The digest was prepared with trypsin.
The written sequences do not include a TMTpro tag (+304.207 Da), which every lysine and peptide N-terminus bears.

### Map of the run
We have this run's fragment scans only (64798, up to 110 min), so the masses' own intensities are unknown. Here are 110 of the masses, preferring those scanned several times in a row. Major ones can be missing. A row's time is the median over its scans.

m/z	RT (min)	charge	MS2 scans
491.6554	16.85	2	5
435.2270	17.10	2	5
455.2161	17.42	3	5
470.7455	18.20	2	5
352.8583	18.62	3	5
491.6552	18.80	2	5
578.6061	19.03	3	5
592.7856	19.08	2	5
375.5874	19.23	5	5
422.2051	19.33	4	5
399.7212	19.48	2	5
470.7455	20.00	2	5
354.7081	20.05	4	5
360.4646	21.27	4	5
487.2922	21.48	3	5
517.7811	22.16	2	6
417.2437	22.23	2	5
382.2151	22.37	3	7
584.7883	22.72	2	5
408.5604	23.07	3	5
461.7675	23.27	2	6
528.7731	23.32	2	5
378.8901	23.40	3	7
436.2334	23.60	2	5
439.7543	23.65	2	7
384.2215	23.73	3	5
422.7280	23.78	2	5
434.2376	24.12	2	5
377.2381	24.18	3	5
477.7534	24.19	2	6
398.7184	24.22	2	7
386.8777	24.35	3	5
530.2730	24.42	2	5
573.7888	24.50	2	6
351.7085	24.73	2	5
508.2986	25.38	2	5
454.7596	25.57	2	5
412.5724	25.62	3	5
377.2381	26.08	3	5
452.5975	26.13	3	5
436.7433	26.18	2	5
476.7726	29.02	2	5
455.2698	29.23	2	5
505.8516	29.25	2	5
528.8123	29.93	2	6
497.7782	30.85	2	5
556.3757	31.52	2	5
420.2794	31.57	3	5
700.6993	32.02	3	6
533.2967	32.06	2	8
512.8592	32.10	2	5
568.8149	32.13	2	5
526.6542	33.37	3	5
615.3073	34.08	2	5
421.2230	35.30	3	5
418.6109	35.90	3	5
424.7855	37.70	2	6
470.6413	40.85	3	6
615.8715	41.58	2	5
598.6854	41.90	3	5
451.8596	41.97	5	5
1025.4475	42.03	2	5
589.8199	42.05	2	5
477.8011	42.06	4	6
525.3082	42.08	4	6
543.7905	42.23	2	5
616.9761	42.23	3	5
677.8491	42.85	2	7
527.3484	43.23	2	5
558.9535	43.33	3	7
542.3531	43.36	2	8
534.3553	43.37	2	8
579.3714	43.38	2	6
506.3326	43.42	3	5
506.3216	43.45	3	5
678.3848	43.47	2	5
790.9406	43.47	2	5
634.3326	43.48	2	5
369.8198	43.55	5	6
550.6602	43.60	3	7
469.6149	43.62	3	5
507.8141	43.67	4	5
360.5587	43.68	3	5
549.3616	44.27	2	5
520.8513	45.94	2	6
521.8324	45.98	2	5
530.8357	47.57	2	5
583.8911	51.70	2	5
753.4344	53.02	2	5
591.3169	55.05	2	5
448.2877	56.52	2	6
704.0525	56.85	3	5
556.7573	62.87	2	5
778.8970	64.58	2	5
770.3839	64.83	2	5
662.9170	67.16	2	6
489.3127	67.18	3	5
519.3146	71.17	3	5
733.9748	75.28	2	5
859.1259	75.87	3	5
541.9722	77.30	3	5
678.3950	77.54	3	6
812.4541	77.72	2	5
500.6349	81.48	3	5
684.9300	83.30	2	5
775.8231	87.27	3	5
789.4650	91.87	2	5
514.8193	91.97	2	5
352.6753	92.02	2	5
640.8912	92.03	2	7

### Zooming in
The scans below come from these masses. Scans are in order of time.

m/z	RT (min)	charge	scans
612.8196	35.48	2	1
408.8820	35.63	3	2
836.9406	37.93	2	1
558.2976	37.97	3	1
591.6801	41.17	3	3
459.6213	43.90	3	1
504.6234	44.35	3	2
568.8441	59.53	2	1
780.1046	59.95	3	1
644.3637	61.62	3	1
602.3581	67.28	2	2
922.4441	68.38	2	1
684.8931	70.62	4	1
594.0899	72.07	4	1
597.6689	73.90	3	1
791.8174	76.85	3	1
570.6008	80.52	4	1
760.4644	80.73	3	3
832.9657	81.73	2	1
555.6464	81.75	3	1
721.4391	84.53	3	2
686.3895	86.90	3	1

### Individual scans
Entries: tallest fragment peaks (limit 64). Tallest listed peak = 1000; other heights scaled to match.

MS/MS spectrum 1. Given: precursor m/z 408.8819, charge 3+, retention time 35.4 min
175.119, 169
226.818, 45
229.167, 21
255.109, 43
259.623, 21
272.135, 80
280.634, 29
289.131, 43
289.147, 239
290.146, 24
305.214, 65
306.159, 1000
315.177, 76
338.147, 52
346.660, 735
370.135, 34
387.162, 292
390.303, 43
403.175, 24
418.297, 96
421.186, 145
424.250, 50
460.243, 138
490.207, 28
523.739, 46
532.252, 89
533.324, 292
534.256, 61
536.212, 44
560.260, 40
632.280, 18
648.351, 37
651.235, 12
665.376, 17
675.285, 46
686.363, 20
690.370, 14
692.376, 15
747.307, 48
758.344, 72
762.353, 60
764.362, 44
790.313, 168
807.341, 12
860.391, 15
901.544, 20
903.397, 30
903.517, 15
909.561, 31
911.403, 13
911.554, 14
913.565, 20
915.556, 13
Marked peaks: 175.119 y1, 272.135 int DR, 280.634 y4-17^2+, 289.131 y2-17, 289.147 y4^2+, 305.214 cleaved tag, 306.159 y2, 338.147 y5-17^2+, 346.660 y5^2+, 387.162 int DDR, 390.303 a1, 403.175 y3-18, 418.297 b1, 421.186 y3, 460.243 b5^2+, 533.324 b2, 560.260 y4-17, 648.351 b3, 675.285 y5-17, 790.313 y6-17, 807.341 y6
Match: IDDRDMR (prob. 0.99)

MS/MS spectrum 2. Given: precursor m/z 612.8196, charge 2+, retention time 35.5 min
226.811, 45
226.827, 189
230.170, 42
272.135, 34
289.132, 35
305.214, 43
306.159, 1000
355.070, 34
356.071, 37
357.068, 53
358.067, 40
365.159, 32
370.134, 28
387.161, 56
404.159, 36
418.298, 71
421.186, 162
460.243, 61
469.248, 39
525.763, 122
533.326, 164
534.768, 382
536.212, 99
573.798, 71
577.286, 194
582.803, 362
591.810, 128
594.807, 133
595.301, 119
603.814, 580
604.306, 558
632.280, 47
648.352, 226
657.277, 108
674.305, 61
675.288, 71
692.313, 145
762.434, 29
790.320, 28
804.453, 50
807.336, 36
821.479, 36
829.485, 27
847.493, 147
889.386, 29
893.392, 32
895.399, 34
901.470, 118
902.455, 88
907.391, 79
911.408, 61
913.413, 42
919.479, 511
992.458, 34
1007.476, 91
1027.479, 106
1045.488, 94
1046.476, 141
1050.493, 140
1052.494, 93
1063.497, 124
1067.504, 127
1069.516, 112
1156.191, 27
Same neutral mass as scan 1, at another charge and at about the same time. The peaks in common include that scan's b1, b2, b3, b5^2+, y2, y3 and y6.
Marked peaks: 272.135 int DR, 289.132 y2-17, 305.214 cleaved tag, 306.159 y2, 387.161 int DDR, 404.159 y3-17, 418.298 b1, 421.186 y3, 460.243 b5^2+, 525.763 b6^2+, 533.326 b2, 577.286 y4, 603.814 parent-18^2+, 604.306 parent-17^2+, 648.352 b3, 674.305 y5-18, 675.288 y5-17, 692.313 y5, 790.320 y6-17, 804.453 b4, 807.336 y6, 901.470 b5-18, 902.455 b5-17, 919.479 b5
Match: IDDRDMR (prob. 0.99)

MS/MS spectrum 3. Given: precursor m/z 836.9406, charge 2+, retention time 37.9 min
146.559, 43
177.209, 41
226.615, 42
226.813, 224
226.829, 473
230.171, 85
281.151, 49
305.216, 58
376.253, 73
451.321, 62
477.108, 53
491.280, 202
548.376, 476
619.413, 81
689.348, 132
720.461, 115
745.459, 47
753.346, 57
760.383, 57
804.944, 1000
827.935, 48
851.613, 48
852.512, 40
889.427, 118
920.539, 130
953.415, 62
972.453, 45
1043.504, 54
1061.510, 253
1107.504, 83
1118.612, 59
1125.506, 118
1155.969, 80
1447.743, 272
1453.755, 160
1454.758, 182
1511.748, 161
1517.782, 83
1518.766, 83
Marked peaks: 305.216 cleaved tag, 376.253 b1, 451.321 y1, 491.280 b2, 548.376 y2, 619.413 y3, 689.348 b4-64, 720.461 y4, 753.346 b4, 760.383 b5-64, 804.944 parent-64^2+, 827.935 parent-18^2+, 889.427 b6-64, 920.539 y6, 953.415 b6, 1061.510 b8-64, 1107.504 b8-18, 1118.612 y8-64, 1125.506 b8
Match: ADM(+15.99)DAETAPK (prob. 0.99)

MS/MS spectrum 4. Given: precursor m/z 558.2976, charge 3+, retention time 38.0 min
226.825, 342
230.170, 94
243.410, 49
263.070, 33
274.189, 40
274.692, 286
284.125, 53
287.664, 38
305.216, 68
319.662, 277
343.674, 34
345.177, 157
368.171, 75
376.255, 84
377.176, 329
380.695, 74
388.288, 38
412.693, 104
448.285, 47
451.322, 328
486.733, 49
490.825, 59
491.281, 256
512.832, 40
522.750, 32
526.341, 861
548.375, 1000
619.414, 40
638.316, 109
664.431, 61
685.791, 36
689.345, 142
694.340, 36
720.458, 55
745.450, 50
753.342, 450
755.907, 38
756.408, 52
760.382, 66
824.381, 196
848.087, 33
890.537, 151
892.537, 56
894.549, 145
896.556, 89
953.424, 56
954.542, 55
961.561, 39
The same neutral mass as scan 3, at another charge and at about the same time. The peaks in common include that scan's b1, b2, b4, b6, y1, y2, y3 and y4.
Marked peaks: 263.070 int DM(+15.99), 274.692 y2^2+, 305.216 cleaved tag, 376.255 b1, 451.322 y1, 491.281 b2, 548.375 y2, 619.414 y3, 638.316 b3, 689.345 b4-64, 720.458 y4, 753.342 b4, 760.382 b5-64, 824.381 b5, 953.424 b6
Match: ADM(+15.99)DAETAPK (prob. 0.99)

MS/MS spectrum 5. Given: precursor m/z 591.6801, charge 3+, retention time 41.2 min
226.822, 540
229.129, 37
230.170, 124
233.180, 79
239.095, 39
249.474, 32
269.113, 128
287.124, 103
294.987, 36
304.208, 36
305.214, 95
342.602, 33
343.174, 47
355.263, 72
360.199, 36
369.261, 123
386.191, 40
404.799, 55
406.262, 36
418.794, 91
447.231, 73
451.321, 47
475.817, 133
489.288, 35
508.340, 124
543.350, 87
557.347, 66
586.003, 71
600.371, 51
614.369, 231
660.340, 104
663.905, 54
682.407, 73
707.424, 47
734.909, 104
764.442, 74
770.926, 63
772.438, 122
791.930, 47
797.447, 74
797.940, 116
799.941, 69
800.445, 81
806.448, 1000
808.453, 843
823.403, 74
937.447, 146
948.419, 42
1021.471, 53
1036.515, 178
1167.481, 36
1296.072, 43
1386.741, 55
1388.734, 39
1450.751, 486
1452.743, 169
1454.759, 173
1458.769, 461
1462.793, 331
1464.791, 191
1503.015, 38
Marked peaks: 229.129 y2-17, 305.214 cleaved tag, 343.174 y3-17, 360.199 y3, 369.261 b1^2+, 418.794 b2^2+, 447.231 y4, 475.817 b3^2+, 557.347 b4^2+, 586.003 parent-17^3+, 614.369 b5^2+, 660.340 y6, 663.905 b6^2+, 707.424 b7^2+, 764.442 b8^2+, 823.403 y7, 937.447 y8, 1036.515 y9
Match: KVNYNVSNAR (prob. 0.99)

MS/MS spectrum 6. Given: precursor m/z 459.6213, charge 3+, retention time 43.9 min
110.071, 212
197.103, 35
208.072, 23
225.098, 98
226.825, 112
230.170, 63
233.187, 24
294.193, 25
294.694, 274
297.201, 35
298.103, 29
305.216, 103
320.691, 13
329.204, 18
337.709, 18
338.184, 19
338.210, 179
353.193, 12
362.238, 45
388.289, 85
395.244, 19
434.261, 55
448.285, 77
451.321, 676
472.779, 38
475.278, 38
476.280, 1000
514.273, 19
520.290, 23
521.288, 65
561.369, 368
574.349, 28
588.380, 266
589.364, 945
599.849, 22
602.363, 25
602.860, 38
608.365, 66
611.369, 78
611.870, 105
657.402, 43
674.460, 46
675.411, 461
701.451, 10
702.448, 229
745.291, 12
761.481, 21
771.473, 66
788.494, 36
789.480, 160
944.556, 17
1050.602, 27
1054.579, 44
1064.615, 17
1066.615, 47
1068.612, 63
Marked peaks: 110.071 immonium H, 197.103 int SH-28, 225.098 int SH, 294.694 y2^2+, 305.216 cleaved tag, 329.204 y3-18^2+, 338.184 int ISH, 338.210 y3^2+, 362.238 b1, 448.285 a2, 451.321 y1, 476.280 b2, 561.369 a3, 588.380 y2, 589.364 b3, 657.402 y3-18, 675.411 y3, 702.448 b4, 761.481 a5, 771.473 b5-18, 788.494 y4, 789.480 b5
Match: GNLISHK (prob. 0.99)

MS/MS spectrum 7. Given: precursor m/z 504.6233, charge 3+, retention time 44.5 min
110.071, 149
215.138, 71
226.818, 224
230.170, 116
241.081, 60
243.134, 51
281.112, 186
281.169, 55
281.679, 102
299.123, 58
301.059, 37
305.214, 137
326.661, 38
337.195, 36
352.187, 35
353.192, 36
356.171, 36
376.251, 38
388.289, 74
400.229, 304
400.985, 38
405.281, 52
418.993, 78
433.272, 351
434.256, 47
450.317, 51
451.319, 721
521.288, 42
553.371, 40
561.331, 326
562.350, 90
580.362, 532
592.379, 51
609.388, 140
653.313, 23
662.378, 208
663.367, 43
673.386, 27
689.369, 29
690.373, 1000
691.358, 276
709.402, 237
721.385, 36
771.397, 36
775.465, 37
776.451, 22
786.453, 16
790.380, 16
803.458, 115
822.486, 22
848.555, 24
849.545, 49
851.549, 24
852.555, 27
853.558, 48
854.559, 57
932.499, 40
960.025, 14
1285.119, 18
Marked peaks: 215.138 int EL-28, 243.134 int EL, 281.679 y2-18^2+, 305.214 cleaved tag, 405.281 a1, 433.272 b1, 451.319 y1, 561.331 b3, 562.350 y2-18, 580.362 y2, 662.378 a4, 690.373 b4, 709.402 y3, 775.465 a5, 803.458 b5, 822.486 y4, 932.499 b6
Match: QAGELQ(+0.98)EK (prob. 0.99)

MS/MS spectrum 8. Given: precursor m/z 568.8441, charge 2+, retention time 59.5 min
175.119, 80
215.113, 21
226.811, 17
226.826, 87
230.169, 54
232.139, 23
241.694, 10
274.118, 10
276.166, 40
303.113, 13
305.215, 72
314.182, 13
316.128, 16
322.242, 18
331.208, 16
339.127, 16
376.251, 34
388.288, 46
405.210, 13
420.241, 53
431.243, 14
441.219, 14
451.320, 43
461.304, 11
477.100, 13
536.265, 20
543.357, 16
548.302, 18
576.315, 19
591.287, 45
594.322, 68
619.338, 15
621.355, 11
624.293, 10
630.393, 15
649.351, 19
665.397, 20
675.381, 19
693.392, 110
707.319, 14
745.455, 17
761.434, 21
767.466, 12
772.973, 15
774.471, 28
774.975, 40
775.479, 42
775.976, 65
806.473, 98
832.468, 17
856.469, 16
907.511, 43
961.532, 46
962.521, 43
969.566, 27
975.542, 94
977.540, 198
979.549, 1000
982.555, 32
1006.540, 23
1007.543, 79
Marked peaks: 175.119 y1, 215.113 y2-17, 232.139 y2, 305.215 cleaved tag, 314.182 y3-17, 331.208 y3, 376.251 b1, 543.357 y5, 576.315 b3-18, 594.322 b3, 630.393 y6, 665.397 a4, 675.381 b4-18, 693.392 b4, 761.434 y7, 806.473 b5
Match: AMSVIVGR (prob. 0.99)

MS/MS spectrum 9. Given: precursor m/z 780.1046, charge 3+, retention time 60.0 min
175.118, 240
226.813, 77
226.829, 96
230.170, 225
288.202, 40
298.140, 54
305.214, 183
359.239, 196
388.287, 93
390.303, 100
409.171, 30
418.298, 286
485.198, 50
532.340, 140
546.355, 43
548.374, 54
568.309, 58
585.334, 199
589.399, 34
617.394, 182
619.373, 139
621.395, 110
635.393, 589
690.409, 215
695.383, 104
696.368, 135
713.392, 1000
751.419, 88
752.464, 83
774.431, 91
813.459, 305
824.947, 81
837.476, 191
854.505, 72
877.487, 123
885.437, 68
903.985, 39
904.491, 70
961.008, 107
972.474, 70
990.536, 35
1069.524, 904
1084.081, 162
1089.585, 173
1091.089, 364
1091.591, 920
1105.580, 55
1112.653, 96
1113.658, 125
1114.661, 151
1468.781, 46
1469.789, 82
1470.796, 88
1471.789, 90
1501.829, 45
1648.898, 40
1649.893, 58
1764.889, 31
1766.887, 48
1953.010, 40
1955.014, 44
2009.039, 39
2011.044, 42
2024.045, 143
Marked peaks: 175.118 y1, 288.202 y2, 298.140 int PEA, 305.214 cleaved tag, 359.239 y3, 390.303 a1, 418.298 b1, 485.198 int PSGDQ, 532.340 b2, 568.309 y5-17, 585.334 y5, 617.394 int KPS, 619.373 b3, 635.393 b6^2+, 690.409 b4, 695.383 y6-18, 696.368 y6-17, 713.392 y6, 751.419 y11^2+, 774.431 parent-17^3+, 813.459 b10^2+, 824.947 y12^2+, 837.476 b5, 877.487 b11^2+, 885.437 y8, 903.985 y14^2+, 904.491 y14^2+ iso1, 961.008 y15^2+, 972.474 y9, 990.536 b13^2+, 1069.524 y10, 1501.829 y11, 1648.898 y12, 1649.893 y12 iso1
Match: LNSAFKPSGDQPEAIR (prob. 0.99)

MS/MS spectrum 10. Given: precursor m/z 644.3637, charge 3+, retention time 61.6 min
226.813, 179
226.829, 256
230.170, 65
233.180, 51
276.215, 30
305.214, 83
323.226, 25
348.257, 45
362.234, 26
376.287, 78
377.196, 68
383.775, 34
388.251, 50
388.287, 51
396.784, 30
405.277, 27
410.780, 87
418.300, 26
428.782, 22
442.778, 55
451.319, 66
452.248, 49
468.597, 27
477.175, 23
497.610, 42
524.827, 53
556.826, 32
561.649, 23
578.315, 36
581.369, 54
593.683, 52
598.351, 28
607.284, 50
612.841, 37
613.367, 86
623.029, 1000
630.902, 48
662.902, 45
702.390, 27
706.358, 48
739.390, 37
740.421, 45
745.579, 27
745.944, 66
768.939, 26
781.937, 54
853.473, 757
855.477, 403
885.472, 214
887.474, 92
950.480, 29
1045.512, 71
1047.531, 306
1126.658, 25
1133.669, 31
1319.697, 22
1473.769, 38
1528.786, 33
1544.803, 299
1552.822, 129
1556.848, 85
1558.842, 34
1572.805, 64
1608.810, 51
Marked peaks: 305.214 cleaved tag, 377.196 y3, 442.778 b2^2+, 452.248 b1, 556.826 b4^2+, 607.284 y5, 613.367 b5^2+, 623.029 parent-64^3+, 662.902 b6^2+, 706.358 y6, 740.421 y10^2+, 768.939 b8-18^2+, 950.480 y8, 1047.531 y9
Match: M(+15.99)KPMIVTEMAR (prob. 0.90)

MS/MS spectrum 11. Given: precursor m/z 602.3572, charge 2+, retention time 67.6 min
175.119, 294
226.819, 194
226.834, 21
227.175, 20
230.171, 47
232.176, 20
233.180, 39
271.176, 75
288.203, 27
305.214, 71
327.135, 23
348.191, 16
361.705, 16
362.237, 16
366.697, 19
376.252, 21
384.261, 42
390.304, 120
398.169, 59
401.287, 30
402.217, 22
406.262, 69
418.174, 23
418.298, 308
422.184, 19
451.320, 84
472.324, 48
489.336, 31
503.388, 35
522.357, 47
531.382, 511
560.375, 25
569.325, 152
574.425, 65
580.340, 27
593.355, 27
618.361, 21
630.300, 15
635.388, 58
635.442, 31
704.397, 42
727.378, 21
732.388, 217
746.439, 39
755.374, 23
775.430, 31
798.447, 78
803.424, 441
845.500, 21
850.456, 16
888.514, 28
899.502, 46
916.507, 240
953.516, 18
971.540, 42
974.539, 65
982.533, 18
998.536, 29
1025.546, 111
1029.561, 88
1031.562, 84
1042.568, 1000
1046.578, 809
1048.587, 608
Marked peaks: 175.119 y1, 271.176 y2-17, 288.203 y2, 305.214 cleaved tag, 348.191 int YAL, 384.261 y3-17, 398.169 int YYA, 401.287 y3, 406.262 b1, 472.324 y4, 569.325 b2, 593.355 parent-18^2+, 618.361 y5-17, 635.388 y5, 704.397 a3, 732.388 b3, 775.430 a4, 798.447 y6, 803.424 b4, 888.514 a5, 916.507 b5
Match: TYYALLR (prob. 0.99)

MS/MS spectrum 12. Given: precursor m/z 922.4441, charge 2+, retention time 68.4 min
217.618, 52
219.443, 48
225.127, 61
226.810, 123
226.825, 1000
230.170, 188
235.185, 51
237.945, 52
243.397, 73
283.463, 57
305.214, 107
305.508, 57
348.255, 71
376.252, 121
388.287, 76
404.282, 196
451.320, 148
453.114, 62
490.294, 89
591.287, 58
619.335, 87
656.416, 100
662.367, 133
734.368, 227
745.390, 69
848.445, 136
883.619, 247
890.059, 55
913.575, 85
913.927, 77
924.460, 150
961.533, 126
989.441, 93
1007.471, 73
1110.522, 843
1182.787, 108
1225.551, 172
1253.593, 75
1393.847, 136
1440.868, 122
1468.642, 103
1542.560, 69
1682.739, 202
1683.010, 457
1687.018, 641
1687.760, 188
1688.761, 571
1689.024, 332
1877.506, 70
Marked peaks: 305.214 cleaved tag, 348.255 a1, 376.252 b1, 490.294 b2, 591.287 y5, 619.335 b3, 734.368 b4, 913.927 parent-17^2+, 924.460 y8, 989.441 b7-18, 1007.471 b7, 1110.522 y10, 1225.551 y11, 1253.593 b9, 1468.642 y13
Match: ANEN(+0.98)GESFVAMVDR (prob. 0.99)

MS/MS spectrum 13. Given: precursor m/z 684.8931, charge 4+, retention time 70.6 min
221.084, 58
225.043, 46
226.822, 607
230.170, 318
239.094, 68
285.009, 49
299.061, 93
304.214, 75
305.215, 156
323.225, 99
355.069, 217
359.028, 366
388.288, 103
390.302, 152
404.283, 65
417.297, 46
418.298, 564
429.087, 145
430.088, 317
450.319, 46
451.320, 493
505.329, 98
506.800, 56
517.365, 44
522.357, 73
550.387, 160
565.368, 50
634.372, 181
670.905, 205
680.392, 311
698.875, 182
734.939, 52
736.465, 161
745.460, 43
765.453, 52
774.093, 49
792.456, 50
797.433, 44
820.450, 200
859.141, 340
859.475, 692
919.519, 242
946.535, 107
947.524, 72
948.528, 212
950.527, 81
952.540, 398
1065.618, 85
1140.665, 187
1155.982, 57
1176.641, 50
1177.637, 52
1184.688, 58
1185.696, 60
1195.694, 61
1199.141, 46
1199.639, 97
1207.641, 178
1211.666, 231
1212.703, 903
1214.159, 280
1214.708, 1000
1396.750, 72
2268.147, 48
Marked peaks: 304.214 y2^2+, 305.215 cleaved tag, 390.302 a1, 418.298 b1, 565.368 b2, 670.905 b6^2+, 680.392 b3, 698.875 y8^2+, 734.939 b7^2+, 736.465 y3, 1396.750 y8
Match: LFDLKDQQEQFEKR (prob. 0.90)

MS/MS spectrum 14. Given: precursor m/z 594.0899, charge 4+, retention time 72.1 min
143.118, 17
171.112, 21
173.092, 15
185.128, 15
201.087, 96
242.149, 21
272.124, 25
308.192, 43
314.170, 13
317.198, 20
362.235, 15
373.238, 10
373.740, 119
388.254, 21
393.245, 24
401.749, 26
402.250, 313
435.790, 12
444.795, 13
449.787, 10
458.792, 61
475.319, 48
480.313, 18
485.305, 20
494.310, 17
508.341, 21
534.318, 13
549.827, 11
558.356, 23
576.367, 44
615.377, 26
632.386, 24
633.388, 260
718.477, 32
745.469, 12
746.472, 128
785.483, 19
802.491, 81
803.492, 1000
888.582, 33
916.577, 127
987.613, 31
Marked peaks: 388.254 y5^2+, 444.795 y6^2+, 558.356 y8^2+, 718.477 y4, 888.582 y6
Match: TATTWGYNGNLLGPAVK via the M+2 peak (prob. 0.45); alternatively NLTLMVGFNRRFAPLYR via the M+1 peak (prob. 0.20); alternatively none of these (prob. 0.35)
More than one sequence is compatible with the scan.

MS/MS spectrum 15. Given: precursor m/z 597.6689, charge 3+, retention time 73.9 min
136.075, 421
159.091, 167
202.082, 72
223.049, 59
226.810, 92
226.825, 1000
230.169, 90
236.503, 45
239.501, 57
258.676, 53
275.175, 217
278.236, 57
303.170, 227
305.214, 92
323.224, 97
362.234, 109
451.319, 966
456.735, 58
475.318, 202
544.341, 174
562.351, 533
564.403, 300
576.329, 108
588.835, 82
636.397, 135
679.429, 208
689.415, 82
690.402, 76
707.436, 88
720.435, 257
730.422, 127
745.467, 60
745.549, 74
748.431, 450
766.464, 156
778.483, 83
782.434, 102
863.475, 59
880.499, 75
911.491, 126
Marked peaks: 136.075 immonium Y, 159.091 immonium W, 202.082 int NS, 305.214 cleaved tag, 362.234 b1, 451.319 y1, 475.318 b2, 544.341 b3-18, 562.351 b3, 564.403 y2, 679.429 y3, 720.435 a4, 730.422 b4-18, 748.431 b4, 766.464 y4, 863.475 y5-17, 880.499 y5, 911.491 b5
Match: GLSWYNSDLK (prob. 0.99)

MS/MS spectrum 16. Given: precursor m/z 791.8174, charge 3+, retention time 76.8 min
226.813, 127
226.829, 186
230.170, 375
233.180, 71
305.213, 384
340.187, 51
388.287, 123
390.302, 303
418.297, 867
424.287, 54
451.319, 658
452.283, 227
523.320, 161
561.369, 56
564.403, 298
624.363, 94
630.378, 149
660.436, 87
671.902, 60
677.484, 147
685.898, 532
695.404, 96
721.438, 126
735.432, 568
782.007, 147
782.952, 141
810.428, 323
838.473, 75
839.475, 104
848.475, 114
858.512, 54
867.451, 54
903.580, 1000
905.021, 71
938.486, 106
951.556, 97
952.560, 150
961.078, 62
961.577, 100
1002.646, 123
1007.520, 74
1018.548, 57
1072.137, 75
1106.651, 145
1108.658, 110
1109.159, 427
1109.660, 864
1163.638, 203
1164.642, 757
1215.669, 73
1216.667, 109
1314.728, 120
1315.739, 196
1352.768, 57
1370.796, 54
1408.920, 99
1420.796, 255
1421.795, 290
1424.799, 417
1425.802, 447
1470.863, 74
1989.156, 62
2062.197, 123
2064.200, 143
Marked peaks: 305.213 cleaved tag, 340.187 int PEL, 424.287 a1, 451.319 y1, 452.283 b1, 523.320 b2, 561.369 int GAK, 564.403 y2, 624.363 b3, 660.436 int GAKV, 677.484 y3, 685.898 b8^2+, 695.404 b4, 735.432 b9^2+, 782.007 y9^2+, 810.428 b5, 839.475 b11-18^2+, 848.475 b11^2+, 867.451 b6, 903.580 y5, 905.021 b12^2+, 938.486 b7, 952.560 b13-18^2+, 961.078 y13^2+, 961.577 y13^2+ iso1, 1002.646 y6, 1352.768 b8-18, 1370.796 b8
Match: FATADGAKVPELLK via the M+1 peak (prob. 0.99)

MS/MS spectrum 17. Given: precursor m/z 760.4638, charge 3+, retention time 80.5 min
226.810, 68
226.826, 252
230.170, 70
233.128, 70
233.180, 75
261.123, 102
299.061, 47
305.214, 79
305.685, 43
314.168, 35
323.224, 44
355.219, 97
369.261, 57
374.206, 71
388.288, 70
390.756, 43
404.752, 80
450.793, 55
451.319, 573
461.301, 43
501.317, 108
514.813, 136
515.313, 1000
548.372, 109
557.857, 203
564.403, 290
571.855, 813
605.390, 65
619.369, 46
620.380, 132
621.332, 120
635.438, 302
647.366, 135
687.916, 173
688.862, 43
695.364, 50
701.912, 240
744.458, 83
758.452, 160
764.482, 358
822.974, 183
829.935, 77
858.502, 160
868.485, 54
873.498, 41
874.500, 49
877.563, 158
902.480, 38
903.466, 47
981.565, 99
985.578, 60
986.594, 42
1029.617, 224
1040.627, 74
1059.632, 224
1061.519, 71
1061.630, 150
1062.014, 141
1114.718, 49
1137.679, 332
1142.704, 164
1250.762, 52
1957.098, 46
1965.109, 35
Marked peaks: 233.128 int PY-28, 261.123 int PY, 305.214 cleaved tag, 314.168 int IEA, 369.261 b1^2+, 374.206 int IPY, 450.793 b2^2+, 451.319 y1, 515.313 b3^2+, 564.403 y2, 571.855 b4^2+, 620.380 b5^2+, 635.438 y3, 701.912 b6^2+, 758.452 b7^2+, 764.482 y4, 822.974 b8^2+, 877.563 y5, 1029.617 b3, 1040.627 y6, 1137.679 y7, 1142.704 b4, 1250.762 y8
Match: KYEIPYIEAIK (prob. 0.99)

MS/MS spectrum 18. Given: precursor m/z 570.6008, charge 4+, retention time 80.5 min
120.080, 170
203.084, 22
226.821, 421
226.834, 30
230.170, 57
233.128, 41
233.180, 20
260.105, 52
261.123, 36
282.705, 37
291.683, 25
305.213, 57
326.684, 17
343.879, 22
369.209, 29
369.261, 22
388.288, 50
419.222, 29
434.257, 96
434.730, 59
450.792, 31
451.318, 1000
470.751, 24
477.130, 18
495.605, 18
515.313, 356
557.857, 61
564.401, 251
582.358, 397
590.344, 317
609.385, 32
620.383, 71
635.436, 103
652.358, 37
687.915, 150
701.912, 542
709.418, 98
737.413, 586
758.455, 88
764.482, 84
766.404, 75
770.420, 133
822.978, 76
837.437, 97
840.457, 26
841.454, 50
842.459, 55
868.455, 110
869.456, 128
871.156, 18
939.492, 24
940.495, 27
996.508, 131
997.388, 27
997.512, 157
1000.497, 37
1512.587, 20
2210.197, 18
The same neutral mass as scan 17, in a different charge state and at about the same time. Shared peaks include scan 17's b5^2+, b6^2+, b7^2+, b8^2+, y1, y2, y3 and y4.
Marked peaks: 282.705 y2^2+, 305.213 cleaved tag, 369.261 b1^2+, 450.792 b2^2+, 451.318 y1, 515.313 b3^2+, 564.401 y2, 620.383 b5^2+, 635.436 y3, 701.912 b6^2+, 758.455 b7^2+, 764.482 y4, 822.978 b8^2+
Match: KYEIPYIEAIK (prob. 0.99)

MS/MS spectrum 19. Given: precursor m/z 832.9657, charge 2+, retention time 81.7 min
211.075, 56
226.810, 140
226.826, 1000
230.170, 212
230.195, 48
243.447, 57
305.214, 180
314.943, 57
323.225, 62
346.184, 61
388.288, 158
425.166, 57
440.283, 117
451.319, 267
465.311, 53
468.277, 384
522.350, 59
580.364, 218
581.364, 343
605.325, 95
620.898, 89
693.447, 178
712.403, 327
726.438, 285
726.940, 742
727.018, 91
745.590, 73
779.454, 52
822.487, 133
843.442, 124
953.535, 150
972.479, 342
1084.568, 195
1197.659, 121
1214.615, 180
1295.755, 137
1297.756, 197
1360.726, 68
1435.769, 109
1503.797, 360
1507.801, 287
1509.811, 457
Marked peaks: 305.214 cleaved tag, 440.283 a1, 451.319 y1, 468.277 b1, 580.364 y2, 581.364 b2, 693.447 y3, 712.403 b3, 822.487 y4, 843.442 b4, 953.535 y5, 972.479 b5, 1084.568 y6, 1197.659 y7, 1214.615 b7
Match: YLMMEIEK (prob. 0.99)

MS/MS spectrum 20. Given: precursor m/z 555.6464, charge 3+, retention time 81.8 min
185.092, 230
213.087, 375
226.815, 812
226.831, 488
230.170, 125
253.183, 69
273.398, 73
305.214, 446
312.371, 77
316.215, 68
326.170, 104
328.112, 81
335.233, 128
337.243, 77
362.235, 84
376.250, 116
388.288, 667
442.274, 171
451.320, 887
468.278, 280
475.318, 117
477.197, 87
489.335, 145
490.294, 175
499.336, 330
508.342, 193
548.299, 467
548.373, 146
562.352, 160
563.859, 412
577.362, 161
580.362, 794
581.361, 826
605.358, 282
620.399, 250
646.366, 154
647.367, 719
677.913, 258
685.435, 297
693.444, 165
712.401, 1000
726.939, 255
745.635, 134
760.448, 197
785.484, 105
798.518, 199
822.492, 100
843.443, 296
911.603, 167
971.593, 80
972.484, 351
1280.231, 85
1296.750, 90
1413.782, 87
Same neutral mass as scan 19, in a different charge state and at about the same time. The peaks in common include scan 19's b2, b3, b4, b5, y1, y2, y3 and y4.
Marked peaks: 305.214 cleaved tag, 451.320 y1, 468.278 b1, 562.352 y2-18, 580.362 y2, 581.361 b2, 693.444 y3, 712.401 b3, 822.492 y4, 843.443 b4, 972.484 b5
Match: YLMMEIEK (prob. 0.99)

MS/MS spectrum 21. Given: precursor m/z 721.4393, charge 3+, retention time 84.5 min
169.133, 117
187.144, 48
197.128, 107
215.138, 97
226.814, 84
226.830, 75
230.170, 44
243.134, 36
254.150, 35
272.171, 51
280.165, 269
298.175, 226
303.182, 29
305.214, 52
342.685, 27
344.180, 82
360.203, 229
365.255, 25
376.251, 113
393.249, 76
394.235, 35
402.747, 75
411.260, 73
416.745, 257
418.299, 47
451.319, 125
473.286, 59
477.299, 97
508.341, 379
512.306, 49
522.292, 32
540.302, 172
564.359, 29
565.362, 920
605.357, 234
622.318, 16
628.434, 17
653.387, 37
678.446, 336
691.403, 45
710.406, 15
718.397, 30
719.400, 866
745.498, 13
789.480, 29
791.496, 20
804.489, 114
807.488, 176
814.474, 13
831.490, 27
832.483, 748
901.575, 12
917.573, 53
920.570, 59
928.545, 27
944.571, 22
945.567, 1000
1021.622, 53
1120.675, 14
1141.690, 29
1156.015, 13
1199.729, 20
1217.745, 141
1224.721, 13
Marked peaks: 169.133 int PV-28, 187.144 int TL-28, 197.128 int PV, 215.138 int TL, 243.134 int LE, 280.165 int PVT-18, 298.175 int PVT, 305.214 cleaved tag, 344.180 int TLE, 376.251 b1, 411.260 int IPVT, 451.319 y1, 477.299 b2, 508.341 y2, 540.302 int PVTLE, 565.362 y3, 605.357 b3, 653.387 int PVTLEL, 678.446 y4, 691.403 a4, 719.400 b4, 789.480 y5-18, 804.489 a5, 807.488 y5, 814.474 b5-18, 832.483 b5, 917.573 a6, 920.570 y6, 928.545 b6-17, 945.567 b6, 1021.622 y7, 1141.690 b8, 1199.729 y9-18, 1217.745 y9, 1224.721 b9-18
Match: ATQNIIPVTLELGGK (prob. 0.99)

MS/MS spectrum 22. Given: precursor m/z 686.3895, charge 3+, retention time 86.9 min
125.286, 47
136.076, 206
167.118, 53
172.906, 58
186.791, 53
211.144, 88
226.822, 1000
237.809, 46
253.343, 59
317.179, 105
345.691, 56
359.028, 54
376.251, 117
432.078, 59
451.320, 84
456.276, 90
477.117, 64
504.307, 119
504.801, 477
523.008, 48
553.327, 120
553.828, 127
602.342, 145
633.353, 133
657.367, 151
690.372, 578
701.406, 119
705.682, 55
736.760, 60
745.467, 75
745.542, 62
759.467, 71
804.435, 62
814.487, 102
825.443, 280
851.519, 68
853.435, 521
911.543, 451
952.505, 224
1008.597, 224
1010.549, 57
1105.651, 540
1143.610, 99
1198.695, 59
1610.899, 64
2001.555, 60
Marked peaks: 136.076 immonium Y, 211.144 int PL, 376.251 b1, 456.276 y8^2+, 504.307 b2, 504.801 y9^2+, 553.327 y10^2+, 553.828 y10^2+ iso1, 602.342 y5, 633.353 b3, 690.372 b4, 701.406 y6, 814.487 y7, 825.443 a5, 853.435 b5, 911.543 y8, 952.505 b6, 1008.597 y9, 1105.651 y10
Match: AQEGYVPPPLVGIWAR (prob. 0.99)

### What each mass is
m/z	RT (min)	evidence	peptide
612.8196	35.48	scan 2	IDDRDMR
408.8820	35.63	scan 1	IDDRDMR
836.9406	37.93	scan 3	ADM(+15.99)DAETAPK
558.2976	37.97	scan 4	ADM(+15.99)DAETAPK
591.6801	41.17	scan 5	KVNYNVSNAR
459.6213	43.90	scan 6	GNLISHK
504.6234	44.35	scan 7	QAGELQ(+0.98)EK
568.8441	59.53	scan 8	AMSVIVGR
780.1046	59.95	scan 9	LNSAFKPSGDQPEAIR
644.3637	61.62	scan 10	M(+15.99)KPMIVTEMAR
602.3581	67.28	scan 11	TYYALLR
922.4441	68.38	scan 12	ANEN(+0.98)GESFVAMVDR
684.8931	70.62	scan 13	LFDLKDQQEQFEKR
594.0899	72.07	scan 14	TATTWGYNGNLLGPAVK via the M+2 peak (only a guess)
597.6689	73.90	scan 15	GLSWYNSDLK
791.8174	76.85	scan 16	FATADGAKVPELLK via the M+1 peak
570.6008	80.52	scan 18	KYEIPYIEAIK
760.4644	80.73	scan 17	KYEIPYIEAIK
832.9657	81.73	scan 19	YLMMEIEK
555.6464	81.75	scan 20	YLMMEIEK
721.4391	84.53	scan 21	ATQNIIPVTLELGGK
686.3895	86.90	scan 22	AQEGYVPPPLVGIWAR